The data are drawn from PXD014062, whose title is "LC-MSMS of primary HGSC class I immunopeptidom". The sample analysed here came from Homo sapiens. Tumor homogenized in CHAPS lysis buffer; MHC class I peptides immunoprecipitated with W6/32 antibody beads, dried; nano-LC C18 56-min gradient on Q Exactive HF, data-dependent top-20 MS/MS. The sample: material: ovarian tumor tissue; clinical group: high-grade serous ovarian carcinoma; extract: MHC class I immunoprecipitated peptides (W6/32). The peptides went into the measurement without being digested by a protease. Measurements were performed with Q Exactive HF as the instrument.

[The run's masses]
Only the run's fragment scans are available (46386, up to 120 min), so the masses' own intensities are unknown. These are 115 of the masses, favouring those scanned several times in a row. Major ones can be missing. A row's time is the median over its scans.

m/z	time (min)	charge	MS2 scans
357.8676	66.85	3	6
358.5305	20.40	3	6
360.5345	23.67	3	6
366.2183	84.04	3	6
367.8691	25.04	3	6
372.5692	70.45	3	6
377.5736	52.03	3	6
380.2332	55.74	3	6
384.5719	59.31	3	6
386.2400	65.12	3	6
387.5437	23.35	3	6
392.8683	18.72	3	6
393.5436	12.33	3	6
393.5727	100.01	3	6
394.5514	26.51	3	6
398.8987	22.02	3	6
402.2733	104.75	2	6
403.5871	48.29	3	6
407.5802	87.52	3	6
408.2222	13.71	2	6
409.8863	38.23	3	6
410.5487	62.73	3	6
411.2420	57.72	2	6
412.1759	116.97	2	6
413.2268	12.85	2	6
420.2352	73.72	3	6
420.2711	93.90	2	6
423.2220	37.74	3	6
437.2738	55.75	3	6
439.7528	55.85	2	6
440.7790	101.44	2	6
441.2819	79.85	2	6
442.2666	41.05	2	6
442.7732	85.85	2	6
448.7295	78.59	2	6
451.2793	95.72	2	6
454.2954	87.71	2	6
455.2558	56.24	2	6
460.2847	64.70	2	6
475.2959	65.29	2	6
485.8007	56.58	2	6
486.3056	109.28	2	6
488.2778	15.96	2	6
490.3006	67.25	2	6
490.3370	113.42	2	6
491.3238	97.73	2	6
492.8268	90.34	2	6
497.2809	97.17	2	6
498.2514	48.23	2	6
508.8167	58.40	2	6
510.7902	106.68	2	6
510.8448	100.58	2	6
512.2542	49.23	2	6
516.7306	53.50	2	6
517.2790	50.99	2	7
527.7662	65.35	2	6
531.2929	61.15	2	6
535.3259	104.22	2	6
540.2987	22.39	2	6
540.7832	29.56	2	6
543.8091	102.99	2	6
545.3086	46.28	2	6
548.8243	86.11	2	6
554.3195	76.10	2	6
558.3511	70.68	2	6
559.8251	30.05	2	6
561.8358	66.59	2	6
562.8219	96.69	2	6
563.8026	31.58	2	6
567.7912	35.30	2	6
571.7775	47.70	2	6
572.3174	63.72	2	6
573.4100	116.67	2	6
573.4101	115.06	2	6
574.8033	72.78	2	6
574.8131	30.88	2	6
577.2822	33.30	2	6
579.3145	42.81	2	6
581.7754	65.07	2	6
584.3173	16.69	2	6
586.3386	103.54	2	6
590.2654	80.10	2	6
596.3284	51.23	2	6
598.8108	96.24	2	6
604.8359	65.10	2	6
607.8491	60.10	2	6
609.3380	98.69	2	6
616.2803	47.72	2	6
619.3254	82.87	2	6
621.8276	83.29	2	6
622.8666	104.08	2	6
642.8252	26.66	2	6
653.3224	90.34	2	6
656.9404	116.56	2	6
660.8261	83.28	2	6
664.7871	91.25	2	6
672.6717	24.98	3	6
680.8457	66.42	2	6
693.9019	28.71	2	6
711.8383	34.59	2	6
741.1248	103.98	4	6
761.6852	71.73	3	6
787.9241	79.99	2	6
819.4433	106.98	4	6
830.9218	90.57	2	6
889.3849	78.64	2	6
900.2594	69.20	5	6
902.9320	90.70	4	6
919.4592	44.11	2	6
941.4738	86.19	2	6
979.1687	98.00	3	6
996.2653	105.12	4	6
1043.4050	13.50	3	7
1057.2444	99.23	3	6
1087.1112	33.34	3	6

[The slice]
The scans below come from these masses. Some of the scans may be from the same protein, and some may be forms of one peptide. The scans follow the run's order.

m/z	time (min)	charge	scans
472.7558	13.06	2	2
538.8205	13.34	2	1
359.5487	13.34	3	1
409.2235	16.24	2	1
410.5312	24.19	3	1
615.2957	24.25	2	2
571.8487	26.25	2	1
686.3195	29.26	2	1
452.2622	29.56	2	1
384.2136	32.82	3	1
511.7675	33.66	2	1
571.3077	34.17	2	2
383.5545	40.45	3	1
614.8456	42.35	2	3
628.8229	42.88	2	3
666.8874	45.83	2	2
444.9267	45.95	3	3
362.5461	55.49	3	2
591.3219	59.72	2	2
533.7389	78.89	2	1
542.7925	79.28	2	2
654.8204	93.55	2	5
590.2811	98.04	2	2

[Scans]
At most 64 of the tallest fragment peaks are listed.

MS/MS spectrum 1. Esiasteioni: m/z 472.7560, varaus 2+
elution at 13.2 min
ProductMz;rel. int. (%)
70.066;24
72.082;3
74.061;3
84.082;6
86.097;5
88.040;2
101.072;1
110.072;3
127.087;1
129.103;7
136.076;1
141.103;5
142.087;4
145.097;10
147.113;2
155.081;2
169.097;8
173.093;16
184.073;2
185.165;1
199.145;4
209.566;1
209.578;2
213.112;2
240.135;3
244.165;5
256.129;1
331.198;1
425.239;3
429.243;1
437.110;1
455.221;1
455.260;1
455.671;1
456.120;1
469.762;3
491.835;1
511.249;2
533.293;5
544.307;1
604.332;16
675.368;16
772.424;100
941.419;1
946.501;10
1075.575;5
Match: ATPAATTSPK, probability 99%
Labelled peaks:
- 147.11: y1
- 244.17: y2
- 331.20: y3
- 533.29: y5
- 604.33: y6
- 675.37: y7
- 772.42: y8
- 173.09: b2
- 129.10: y1-H2O
- 155.08: b2-H2O
- 145.10: a2
- 141.10: int. PA-CO
- 169.10: int. PA
- 240.14: int. PAA
- 70.07: immonium P
- 74.06: immonium T
- 84.08: immonium K-NH3

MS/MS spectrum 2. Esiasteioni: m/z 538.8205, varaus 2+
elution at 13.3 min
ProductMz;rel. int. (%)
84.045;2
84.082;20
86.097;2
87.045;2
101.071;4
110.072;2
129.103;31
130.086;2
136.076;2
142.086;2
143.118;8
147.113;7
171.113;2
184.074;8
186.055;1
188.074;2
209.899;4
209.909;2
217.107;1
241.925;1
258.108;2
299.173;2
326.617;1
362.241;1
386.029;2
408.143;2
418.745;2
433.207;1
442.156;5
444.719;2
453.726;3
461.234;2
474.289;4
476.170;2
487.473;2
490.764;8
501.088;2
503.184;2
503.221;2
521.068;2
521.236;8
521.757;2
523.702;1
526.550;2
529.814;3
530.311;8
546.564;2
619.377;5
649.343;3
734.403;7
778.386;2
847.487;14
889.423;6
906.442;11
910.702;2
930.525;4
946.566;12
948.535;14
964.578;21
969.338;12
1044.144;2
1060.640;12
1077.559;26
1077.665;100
Match: KTIDASVSKK, probability 99%
Labelled peaks:
- 147.11: y1
- 362.24: y3
- 619.38: y6
- 734.40: y7
- 847.49: y8
- 948.54: y9
- 930.53: b9
- 129.10: y1-H2O
- 130.09: y1-NH3
- 529.81: prec-H2O²⁺
- 530.31: prec-NH3²⁺
- 84.08: immonium K-NH3
- 86.10: immonium L/I
Apparently also in the isolation window: AVQEQMRSK/2 at m/z 538.78, with b2 171.11, b3 299.17, y5 649.34, y6 778.39, y7 906.44

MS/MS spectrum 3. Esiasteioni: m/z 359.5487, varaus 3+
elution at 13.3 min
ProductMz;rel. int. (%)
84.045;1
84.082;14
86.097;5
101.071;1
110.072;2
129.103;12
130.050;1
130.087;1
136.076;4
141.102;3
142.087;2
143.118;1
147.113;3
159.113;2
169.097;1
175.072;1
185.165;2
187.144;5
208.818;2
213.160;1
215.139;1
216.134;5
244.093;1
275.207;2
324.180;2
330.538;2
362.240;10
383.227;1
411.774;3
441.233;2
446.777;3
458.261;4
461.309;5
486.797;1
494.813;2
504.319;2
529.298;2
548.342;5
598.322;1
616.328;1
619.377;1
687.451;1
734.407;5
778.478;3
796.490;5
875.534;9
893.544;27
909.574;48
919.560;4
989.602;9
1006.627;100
Same neutral mass as scan 2, in a different charge state and at about the same time. The peaks in common include that scan's y1, y3, y6 and y7.
Match: KTIDASVSKK, probability 90%
Labelled peaks:
- 147.11: y1
- 275.21: y2
- 362.24: y3
- 461.31: y4
- 548.34: y5
- 619.38: y6
- 734.41: y7
- 458.26: b4
- 529.30: b5
- 616.33: b6
- 129.10: y1-H2O
- 130.09: y1-NH3
- 441.23: b4-NH3
- 598.32: b6-H2O
- 84.08: immonium K-NH3
- 86.10: immonium L/I

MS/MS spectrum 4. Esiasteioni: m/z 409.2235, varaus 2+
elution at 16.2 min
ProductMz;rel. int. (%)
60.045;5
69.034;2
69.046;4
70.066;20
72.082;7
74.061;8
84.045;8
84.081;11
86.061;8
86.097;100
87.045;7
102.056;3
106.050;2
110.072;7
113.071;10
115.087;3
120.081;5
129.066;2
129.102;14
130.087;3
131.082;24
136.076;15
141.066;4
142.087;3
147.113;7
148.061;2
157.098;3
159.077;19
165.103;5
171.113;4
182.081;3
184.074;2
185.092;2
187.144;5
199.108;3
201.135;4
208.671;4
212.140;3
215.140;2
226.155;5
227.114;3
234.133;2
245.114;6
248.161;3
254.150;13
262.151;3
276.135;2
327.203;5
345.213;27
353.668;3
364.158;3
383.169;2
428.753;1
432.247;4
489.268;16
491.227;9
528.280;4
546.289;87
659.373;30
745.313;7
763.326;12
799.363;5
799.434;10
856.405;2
Match: GTLGGSPTK, probability 99%
Labelled peaks:
- 147.11: y1
- 248.16: y2
- 345.21: y3
- 432.25: y4
- 489.27: y5
- 546.29: y6
- 659.37: y7
- 159.08: b2
- 129.10: y1-H2O
- 130.09: y1-NH3
- 327.20: y3-H2O
- 528.28: y6-H2O
- 141.07: b2-H2O
- 254.15: b3-H2O
- 131.08: a2
- 157.10: int. SP-CO
- 171.11: int. LG
- 185.09: int. SP
- 187.14: int. TL-CO
- 199.11: int. PT
- 215.14: int. TL
- 60.05: immonium S
- 70.07: immonium P
- 74.06: immonium T
- 84.08: immonium K-NH3
- 86.10: immonium L/I

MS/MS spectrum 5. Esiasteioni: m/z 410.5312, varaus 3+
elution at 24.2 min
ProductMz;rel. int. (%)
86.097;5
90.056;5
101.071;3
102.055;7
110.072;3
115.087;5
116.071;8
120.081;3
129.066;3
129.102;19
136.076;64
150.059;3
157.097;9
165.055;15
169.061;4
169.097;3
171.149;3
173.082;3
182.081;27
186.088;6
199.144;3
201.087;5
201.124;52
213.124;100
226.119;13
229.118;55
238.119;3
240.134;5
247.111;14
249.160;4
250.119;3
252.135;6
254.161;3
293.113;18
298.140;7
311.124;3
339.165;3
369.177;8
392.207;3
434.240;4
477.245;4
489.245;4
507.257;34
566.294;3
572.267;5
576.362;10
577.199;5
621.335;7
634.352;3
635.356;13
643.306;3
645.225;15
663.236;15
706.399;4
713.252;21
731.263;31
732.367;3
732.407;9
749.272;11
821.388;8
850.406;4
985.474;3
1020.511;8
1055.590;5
Match: GQKEEAKNYY, probability 90%
Labelled peaks:
- 182.08: y1
- 186.09: b2
- 572.27: b5
- 643.31: b6
- 169.06: b2-NH3
- 101.07: immonium Q
- 102.06: immonium E
- 136.08: immonium Y

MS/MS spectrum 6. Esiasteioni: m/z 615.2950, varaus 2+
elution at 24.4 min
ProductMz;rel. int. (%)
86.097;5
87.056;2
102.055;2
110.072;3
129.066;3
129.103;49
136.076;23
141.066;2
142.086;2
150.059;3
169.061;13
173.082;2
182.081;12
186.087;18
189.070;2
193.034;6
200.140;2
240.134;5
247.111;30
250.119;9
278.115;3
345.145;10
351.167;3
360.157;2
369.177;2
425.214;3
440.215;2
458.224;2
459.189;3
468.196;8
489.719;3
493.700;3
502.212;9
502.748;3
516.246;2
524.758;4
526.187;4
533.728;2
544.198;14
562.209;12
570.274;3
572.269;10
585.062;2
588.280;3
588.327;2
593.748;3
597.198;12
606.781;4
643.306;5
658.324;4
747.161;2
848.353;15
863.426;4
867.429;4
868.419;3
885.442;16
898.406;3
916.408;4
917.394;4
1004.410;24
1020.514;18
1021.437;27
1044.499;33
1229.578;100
The same neutral mass as scan 5, in a different charge state and at about the same time. The peaks in common include that scan's b2, b5, b6 and y1.
Match: GQKEEAKNYY, probability 99%
Labelled peaks:
- 182.08: y1
- 345.15: y2
- 459.19: y3
- 658.32: y5
- 916.41: y7
- 1044.50: y8
- 186.09: b2
- 572.27: b5
- 643.31: b6
- 885.44: b8
- 524.76: b9²⁺
- 169.06: b2-NH3
- 425.21: b4-H2O
- 867.43: b8-H2O
- 868.42: b8-NH3
- 516.25: b9-NH3²⁺
- 606.78: prec-NH3²⁺
- 1229.58: prec
- 458.22: int. KEEA
- 87.06: immonium N
- 102.06: immonium E
- 136.08: immonium Y

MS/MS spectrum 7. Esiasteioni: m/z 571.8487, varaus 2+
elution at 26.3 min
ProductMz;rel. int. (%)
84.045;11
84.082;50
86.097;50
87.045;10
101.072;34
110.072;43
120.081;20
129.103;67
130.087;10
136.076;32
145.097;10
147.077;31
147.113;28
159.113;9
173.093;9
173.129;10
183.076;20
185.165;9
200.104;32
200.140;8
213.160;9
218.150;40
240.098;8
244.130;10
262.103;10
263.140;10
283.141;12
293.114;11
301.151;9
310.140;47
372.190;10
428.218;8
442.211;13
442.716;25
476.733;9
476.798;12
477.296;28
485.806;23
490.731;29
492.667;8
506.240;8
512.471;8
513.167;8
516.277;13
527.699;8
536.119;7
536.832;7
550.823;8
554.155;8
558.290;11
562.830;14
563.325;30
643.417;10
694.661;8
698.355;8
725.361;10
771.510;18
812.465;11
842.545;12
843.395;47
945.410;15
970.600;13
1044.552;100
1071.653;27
Match: ATQAKQALLAK, probability 99%
Labelled peaks:
- 147.11: y1
- 218.15: y2
- 643.42: y6
- 771.51: y7
- 842.55: y8
- 970.60: y9
- 485.81: y9²⁺
- 1071.65: y10
- 173.09: b2
- 301.15: b3
- 372.19: b4
- 812.47: b8
- 129.10: y1-H2O
- 130.09: y1-NH3
- 200.14: y2-H2O
- 477.30: y9-NH3²⁺
- 283.14: b3-H2O
- 145.10: a2
- 84.05: immonium Q-NH3
- 84.08: immonium K-NH3
- 86.10: immonium L/I
- 101.07: immonium Q

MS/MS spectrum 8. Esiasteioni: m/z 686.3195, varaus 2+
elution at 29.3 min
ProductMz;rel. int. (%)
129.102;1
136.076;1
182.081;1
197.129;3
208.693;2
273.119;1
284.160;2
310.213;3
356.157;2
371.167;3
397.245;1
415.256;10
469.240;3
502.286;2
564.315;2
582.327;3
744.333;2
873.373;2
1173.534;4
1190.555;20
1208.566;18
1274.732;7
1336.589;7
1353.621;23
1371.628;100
Match: QVRDEYRQDY, probability 90%
Labelled peaks:
- 182.08: y1
- 744.33: y5
- 873.37: y6
- 1190.56: b9
- 1173.53: b9-NH3
- 1371.63: prec
- 136.08: immonium Y

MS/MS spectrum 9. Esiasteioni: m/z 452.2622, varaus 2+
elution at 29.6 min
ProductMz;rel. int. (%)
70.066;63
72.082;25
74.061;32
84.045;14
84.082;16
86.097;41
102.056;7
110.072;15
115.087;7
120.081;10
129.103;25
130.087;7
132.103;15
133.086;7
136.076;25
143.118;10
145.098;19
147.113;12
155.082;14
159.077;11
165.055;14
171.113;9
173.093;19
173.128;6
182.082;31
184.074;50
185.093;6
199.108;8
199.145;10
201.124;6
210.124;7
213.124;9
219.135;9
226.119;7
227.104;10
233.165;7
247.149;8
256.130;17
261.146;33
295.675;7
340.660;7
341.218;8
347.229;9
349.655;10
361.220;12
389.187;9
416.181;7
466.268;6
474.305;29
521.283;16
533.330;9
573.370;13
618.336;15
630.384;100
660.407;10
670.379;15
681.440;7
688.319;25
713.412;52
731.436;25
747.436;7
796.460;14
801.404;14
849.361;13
Match: ATTPSVTVK, probability 99%
Labelled peaks:
- 147.11: y1
- 347.23: y3
- 533.33: y5
- 630.38: y6
- 731.44: y7
- 173.09: b2
- 129.10: y1-H2O
- 130.09: y1-NH3
- 155.08: b2-H2O
- 256.13: b3-H2O
- 145.10: a2
- 70.07: immonium P
- 72.08: immonium V
- 74.06: immonium T
- 84.08: immonium K-NH3

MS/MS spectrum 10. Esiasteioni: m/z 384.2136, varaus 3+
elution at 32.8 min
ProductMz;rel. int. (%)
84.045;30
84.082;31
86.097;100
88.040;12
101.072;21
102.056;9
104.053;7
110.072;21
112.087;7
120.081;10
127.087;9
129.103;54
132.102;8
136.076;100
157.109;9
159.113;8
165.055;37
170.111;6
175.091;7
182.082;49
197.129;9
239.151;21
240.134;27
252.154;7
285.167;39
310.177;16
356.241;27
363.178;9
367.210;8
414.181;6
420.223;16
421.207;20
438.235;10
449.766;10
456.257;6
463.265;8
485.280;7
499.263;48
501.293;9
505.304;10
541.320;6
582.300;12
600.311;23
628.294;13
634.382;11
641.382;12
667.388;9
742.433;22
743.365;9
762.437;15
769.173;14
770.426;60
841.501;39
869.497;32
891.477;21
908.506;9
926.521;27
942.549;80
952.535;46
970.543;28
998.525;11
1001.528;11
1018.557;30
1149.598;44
Match: RQVDTLQKY, probability 99%
Labelled peaks:
- 182.08: y1
- 310.18: y2
- 438.24: y3
- 285.17: b2
- 499.26: b4
- 600.31: b5
- 485.28: b8²⁺
- 420.22: y3-H2O
- 421.21: y3-NH3
- 367.21: b3-NH3
- 582.30: b5-H2O
- 356.24: a3
- 84.05: immonium Q-NH3
- 84.08: immonium K-NH3
- 86.10: immonium L/I
- 88.04: immonium D
- 101.07: immonium Q
- 112.09: immonium R-NH3
- 136.08: immonium Y

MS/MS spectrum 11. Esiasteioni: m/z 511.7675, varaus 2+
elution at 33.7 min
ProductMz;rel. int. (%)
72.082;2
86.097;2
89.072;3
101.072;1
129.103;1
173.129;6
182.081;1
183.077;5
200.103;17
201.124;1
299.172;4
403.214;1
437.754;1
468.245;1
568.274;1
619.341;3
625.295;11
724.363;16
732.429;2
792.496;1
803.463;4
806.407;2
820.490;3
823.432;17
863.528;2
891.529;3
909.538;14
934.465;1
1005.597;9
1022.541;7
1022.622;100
Match: AQVVGTERY, probability 99%
Labelled peaks:
- 182.08: y1
- 568.27: y4
- 625.30: y5
- 724.36: y6
- 823.43: y7
- 200.10: b2
- 299.17: b3
- 806.41: y7-NH3
- 403.21: y7-H2O²⁺
- 934.47: y8-NH3
- 183.08: b2-NH3
- 72.08: immonium V
- 101.07: immonium Q

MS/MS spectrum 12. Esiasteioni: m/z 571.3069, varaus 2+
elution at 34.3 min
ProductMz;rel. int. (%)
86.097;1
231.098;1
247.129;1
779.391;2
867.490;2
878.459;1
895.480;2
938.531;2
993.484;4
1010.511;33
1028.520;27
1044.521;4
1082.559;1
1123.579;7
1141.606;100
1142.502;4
Match: RPRANSGGVDL, probability 60%
Labelled peaks:
- 247.13: y2
- 895.48: b9
- 1010.51: b10
- 779.39: b8-NH3
- 878.46: b9-NH3
- 993.48: b10-NH3
- 867.49: a9
- 1141.61: prec
- 86.10: immonium L/I

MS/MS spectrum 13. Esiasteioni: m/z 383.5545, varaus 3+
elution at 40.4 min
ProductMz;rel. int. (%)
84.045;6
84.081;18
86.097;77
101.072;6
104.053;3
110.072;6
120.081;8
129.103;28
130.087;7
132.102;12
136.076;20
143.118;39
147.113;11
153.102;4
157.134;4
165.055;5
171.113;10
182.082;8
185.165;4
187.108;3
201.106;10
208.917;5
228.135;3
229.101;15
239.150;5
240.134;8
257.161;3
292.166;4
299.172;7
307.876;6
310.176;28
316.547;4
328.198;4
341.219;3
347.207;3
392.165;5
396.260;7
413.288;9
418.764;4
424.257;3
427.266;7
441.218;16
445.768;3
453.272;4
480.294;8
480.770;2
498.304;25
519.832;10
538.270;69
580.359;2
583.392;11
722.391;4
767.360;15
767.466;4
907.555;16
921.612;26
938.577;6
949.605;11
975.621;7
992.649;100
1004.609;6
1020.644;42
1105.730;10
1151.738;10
Match: AVQKAIPMYK, probability 99%
Labelled peaks:
- 147.11: y1
- 310.18: y2
- 441.22: y3
- 538.27: y4
- 722.39: y6
- 171.11: b2
- 299.17: b3
- 427.27: b4
- 498.30: b5
- 129.10: y1-H2O
- 130.09: y1-NH3
- 292.17: y2-H2O
- 153.10: b2-H2O
- 480.29: b5-H2O
- 143.12: a2
- 201.11: int. PM-CO
- 228.14: int. VQ
- 229.10: int. PM
- 257.16: int. QK
- 328.20: int. QKA
- 392.17: int. PMY
- 84.05: immonium Q-NH3
- 84.08: immonium K-NH3
- 86.10: immonium L/I
- 101.07: immonium Q
- 104.05: immonium M
- 136.08: immonium Y

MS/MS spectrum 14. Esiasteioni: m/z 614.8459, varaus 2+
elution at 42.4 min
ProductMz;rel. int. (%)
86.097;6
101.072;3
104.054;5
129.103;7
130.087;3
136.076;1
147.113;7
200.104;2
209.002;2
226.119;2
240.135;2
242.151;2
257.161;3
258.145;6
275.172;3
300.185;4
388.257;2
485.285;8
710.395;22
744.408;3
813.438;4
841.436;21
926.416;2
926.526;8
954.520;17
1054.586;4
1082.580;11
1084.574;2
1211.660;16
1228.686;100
Match: RTLNPQMLQK, probability 99%
Labelled peaks:
- 147.11: y1
- 275.17: y2
- 388.26: y3
- 744.41: y6
- 485.29: b4
- 710.40: b6
- 841.44: b7
- 954.52: b8
- 1082.58: b9
- 129.10: y1-H2O
- 130.09: y1-NH3
- 257.16: y2-H2O
- 258.15: y2-NH3
- 813.44: a7
- 926.53: a8
- 1054.59: a9
- 1228.69: prec
- 226.12: int. PQ
- 242.15: int. LQ
- 86.10: immonium L/I
- 101.07: immonium Q
- 104.05: immonium M

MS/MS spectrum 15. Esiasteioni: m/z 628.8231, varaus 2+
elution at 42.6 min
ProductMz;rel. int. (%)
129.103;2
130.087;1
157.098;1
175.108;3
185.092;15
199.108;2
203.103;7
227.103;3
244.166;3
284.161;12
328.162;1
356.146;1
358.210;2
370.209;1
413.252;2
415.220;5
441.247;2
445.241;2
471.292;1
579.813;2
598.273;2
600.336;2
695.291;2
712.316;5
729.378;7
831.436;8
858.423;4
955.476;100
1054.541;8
Match: TTVPEEELNPK, probability 99%
Labelled peaks:
- 244.17: y2
- 358.21: y3
- 471.29: y4
- 600.34: y5
- 729.38: y6
- 858.42: y7
- 955.48: y8
- 1054.54: y9
- 203.10: b2
- 129.10: y1-H2O
- 130.09: y1-NH3
- 185.09: b2-H2O
- 284.16: b3-H2O
- 175.11: a2
- 199.11: int. PE-CO
- 227.10: int. PE
- 356.15: int. PEE
- 598.27: int. PEEEL
- 712.32: int. PEEELN

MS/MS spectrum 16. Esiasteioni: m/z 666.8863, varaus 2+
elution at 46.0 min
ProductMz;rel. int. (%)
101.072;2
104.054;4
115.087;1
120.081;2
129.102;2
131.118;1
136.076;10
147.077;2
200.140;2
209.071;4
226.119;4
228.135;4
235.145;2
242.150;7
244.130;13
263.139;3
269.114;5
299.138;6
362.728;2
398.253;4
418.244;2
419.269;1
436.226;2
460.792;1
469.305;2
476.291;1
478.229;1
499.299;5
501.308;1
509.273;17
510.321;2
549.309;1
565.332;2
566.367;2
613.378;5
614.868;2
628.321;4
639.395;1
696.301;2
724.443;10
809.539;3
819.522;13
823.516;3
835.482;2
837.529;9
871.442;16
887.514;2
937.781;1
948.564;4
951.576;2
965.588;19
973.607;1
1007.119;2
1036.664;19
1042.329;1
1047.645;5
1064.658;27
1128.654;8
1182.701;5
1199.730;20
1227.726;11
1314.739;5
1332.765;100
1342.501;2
Match: IQRTPKIQVYS, probability 99%
Labelled peaks:
- 269.11: y2
- 242.15: b2
- 398.25: b3
- 499.30: b4
- 724.44: b6
- 362.73: b6²⁺
- 837.53: b7
- 419.27: b7²⁺
- 965.59: b8
- 1064.66: b9
- 1227.73: b10
- 478.23: y4-H2O
- 819.52: b7-H2O
- 948.56: b8-NH3
- 809.54: a7
- 1036.66: a9
- 1199.73: a10
- 1332.77: prec
- 566.37: int. PKIQV
- 101.07: immonium Q
- 136.08: immonium Y

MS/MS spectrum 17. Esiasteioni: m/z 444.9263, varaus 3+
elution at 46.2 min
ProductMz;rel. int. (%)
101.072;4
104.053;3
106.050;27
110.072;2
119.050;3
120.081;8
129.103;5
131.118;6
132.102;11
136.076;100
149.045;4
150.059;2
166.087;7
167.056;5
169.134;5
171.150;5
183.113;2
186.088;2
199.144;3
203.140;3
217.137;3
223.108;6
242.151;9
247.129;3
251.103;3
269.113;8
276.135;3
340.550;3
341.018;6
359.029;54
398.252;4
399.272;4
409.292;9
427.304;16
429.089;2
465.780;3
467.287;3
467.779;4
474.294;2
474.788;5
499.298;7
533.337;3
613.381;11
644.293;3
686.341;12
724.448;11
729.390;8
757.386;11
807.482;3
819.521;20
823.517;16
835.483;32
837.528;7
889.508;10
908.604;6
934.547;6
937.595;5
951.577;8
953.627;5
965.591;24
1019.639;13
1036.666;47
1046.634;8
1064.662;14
Same neutral mass as scan 16, in a different charge state and at about the same time. Recurring here: that scan's b2, b3, b4, b6, b7, b8, b9 and y2.
Match: IQRTPKIQVYS, probability 99%
Labelled peaks:
- 106.05: y1
- 269.11: y2
- 242.15: b2
- 398.25: b3
- 499.30: b4
- 724.45: b6
- 837.53: b7
- 965.59: b8
- 1064.66: b9
- 251.10: y2-H2O
- 819.52: b7-H2O
- 474.29: b8-H2O²⁺
- 474.79: b8-NH3²⁺
- 937.60: a8
- 1036.67: a9
- 101.07: immonium Q
- 136.08: immonium Y

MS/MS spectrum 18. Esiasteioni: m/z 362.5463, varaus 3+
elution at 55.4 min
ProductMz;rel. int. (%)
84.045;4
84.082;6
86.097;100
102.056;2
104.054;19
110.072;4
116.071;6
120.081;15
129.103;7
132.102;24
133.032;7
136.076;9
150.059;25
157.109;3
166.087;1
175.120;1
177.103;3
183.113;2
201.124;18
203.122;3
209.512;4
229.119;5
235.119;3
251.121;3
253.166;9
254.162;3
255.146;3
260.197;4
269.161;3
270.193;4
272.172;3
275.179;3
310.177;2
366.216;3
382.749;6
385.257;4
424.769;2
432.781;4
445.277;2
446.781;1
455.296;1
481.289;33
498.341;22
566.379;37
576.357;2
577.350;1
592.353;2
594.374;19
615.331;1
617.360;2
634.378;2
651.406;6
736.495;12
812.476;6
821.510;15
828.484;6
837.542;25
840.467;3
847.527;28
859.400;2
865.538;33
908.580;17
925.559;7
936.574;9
Match: RPRIAGITAM, probability 99%
Labelled peaks:
- 150.06: y1
- 254.16: b2
- 651.41: b6
- 382.75: b7²⁺
- 865.54: b8
- 936.57: b9
- 634.38: b6-NH3
- 847.53: b8-H2O
- 837.54: a8
- 908.58: a9
- 270.19: int. RI
- 86.10: immonium L/I
- 104.05: immonium M

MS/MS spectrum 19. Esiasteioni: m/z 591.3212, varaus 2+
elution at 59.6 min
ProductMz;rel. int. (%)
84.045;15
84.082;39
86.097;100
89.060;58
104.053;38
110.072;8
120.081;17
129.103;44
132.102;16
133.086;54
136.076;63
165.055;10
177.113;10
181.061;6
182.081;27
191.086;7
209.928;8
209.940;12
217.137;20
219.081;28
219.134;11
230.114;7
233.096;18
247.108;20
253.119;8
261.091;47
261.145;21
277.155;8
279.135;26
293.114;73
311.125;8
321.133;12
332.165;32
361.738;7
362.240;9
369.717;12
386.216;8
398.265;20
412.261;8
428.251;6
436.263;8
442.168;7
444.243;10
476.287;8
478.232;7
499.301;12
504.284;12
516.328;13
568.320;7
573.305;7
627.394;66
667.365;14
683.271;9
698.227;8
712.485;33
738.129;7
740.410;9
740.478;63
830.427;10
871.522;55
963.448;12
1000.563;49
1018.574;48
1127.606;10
Match: TQRLKIMEY, probability 99%
Labelled peaks:
- 182.08: y1
- 311.13: y2
- 442.17: y3
- 230.11: b2
- 386.22: b3
- 499.30: b4
- 627.39: b5
- 740.48: b6
- 871.52: b7
- 436.26: b7²⁺
- 1000.56: b8
- 293.11: y2-H2O
- 361.74: b6-H2O²⁺
- 712.49: a6
- 233.10: int. ME-CO
- 261.09: int. ME
- 84.05: immonium E-H2O
- 84.08: immonium K-NH3
- 86.10: immonium L/I
- 104.05: immonium M
- 136.08: immonium Y

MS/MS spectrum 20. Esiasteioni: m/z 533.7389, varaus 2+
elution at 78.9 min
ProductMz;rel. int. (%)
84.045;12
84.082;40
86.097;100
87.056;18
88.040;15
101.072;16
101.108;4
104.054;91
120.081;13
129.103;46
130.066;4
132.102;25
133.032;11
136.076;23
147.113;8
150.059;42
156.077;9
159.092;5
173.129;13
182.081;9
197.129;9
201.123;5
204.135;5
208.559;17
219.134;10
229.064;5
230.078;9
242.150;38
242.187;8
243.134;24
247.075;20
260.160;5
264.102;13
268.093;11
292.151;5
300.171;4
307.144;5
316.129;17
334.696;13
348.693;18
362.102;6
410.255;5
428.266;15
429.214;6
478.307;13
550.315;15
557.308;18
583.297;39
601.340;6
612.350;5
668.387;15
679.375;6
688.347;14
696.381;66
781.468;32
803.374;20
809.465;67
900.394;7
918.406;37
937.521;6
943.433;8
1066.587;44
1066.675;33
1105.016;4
Match: KLWEMDNM, probability 99%
Labelled peaks:
- 150.06: y1
- 264.10: y2
- 242.19: b2
- 428.27: b3
- 557.31: b4
- 688.35: b5
- 803.37: b6
- 247.08: y2-NH3
- 362.10: y3-NH3
- 410.26: b3-H2O
- 900.39: b7-NH3
- 101.11: a1
- 429.21: int. LWE
- 84.05: immonium E-H2O
- 84.08: immonium K-NH3
- 86.10: immonium L/I
- 87.06: immonium N
- 88.04: immonium D
- 104.05: immonium M
- 159.09: immonium W

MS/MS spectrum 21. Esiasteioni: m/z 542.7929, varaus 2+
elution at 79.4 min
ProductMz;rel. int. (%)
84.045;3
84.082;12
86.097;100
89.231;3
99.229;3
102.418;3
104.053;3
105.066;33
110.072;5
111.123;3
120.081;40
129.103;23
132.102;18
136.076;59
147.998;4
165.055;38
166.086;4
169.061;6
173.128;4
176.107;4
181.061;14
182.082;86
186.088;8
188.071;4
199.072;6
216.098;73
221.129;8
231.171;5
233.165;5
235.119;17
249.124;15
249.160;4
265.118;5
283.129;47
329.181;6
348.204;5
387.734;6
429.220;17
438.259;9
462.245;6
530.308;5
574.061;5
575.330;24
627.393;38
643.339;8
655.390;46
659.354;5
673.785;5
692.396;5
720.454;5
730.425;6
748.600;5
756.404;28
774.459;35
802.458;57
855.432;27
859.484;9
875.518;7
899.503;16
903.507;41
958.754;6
Match: GQSRLIFTY, probability 99%
Labelled peaks:
- 182.08: y1
- 283.13: y2
- 899.50: y7
- 186.09: b2
- 429.22: b4
- 655.39: b6
- 802.46: b7
- 903.51: b8
- 265.12: y2-H2O
- 169.06: b2-NH3
- 627.39: a6
- 774.46: a7
- 875.52: a8
- 216.10: int. QS
- 221.13: int. FT-CO
- 249.12: int. FT
- 84.05: immonium Q-NH3
- 86.10: immonium L/I
- 120.08: immonium F
- 136.08: immonium Y

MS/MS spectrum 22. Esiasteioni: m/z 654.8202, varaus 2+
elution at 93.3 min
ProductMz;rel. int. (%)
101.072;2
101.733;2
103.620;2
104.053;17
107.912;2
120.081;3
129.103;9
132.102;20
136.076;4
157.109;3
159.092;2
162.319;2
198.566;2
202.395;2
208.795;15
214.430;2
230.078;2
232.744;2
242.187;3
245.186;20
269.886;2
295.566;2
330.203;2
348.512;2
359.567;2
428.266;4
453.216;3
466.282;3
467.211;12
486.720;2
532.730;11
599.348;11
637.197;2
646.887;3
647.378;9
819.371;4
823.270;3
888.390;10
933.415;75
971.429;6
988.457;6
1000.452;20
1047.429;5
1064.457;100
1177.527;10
Match: KLWEM[Oxidation]DNMLI, probability 99%
Labelled peaks:
- 132.10: y1
- 245.19: y2
- 242.19: b2
- 428.27: b3
- 819.37: b6
- 933.42: b7
- 467.21: b7²⁺
- 1064.46: b8
- 532.73: b8²⁺
- 1000.45: b8-CH4SO
- 1047.43: b8-NH3
- 230.08: int. DN
- 104.05: immonium M
- 159.09: immonium W

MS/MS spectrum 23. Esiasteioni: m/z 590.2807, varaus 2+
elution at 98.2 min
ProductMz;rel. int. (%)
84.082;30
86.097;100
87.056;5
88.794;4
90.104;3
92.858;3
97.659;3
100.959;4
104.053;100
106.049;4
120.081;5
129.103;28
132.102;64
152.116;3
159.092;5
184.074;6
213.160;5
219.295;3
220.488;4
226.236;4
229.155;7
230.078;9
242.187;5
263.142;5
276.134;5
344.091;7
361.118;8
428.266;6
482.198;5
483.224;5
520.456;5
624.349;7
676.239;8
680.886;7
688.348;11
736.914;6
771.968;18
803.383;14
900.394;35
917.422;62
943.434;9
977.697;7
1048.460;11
Against scan 20, this peptide measures about 113.08 Da heavier. Shared peaks include that scan's b2, b3, b5 and b6. Moved by the same mass: scan 20's y1 to 263.14 (y2 here).
Match: KLWEMDNML, probability 99%
Labelled peaks:
- 132.10: y1
- 263.14: y2
- 242.19: b2
- 428.27: b3
- 688.35: b5
- 803.38: b6
- 917.42: b7
- 1048.46: b8
- 900.39: b7-NH3
- 230.08: int. DN
- 361.12: int. MDN
- 84.08: immonium K-NH3
- 86.10: immonium L/I
- 87.06: immonium N
- 104.05: immonium M
- 159.09: immonium W

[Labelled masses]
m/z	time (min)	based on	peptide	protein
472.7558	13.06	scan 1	ATPAATTSPK	RREB1
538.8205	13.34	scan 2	KTIDASVSKK	ATF7IP
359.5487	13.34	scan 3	KTIDASVSKK	ATF7IP
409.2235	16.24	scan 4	GTLGGSPTK	CEP164
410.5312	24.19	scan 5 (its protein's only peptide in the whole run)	GQKEEAKNYY	SPART (rests on one peptide)
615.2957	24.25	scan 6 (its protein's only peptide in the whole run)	GQKEEAKNYY	SPART (rests on one peptide)
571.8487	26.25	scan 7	ATQAKQALLAK	RPL7L1
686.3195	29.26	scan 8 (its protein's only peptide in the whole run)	QVRDEYRQDY	NCBP2 (rests on one peptide)
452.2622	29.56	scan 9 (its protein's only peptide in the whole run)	ATTPSVTVK	HECW1 (rests on one peptide)
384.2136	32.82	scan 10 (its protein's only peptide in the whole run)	RQVDTLQKY	CERT1 (rests on one peptide)
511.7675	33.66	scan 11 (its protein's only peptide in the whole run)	AQVVGTERY	PLD2 (rests on one peptide)
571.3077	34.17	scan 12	RPRANSGGVDL (uncertain)	RREB1, if the peptide is right
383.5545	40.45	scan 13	AVQKAIPMYK	ATP6V1E1
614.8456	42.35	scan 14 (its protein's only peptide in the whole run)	RTLNPQMLQK	SDAD1 (rests on one peptide)
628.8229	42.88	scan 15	TTVPEEELNPK	HIF1A
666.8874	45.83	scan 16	IQRTPKIQVYS	B2M
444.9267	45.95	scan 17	IQRTPKIQVYS	B2M
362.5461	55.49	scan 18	RPRIAGITAM	COG2
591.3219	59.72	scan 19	TQRLKIMEY	ATP6V1E1 (or a close relative)
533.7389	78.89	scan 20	KLWEMDNM	MRFAP1L1 (or a close relative)
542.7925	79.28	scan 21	GQSRLIFTY	KIF20B
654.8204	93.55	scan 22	KLWEM[Oxidation]DNMLI	MRFAP1L1 (or a close relative)
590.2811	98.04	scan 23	KLWEMDNML	MRFAP1L1 (or a close relative)

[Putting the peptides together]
- Scans 13 and 19: 2 peptides of V-type proton ATPase subunit E 1 (ATP6V1E1, P36543). These scans cover residues 48-56 and 147-156 of its 226 residues. 1 of the peptides could also come from a close relative.
- Scans 20, 22 and 23: 3 peptides of MORF4 family-associated protein 1-like 1 (MRFAP1L1, Q96HT8). These scans cover residues 56-65 of its 127 residues. Each could also come from a close relative.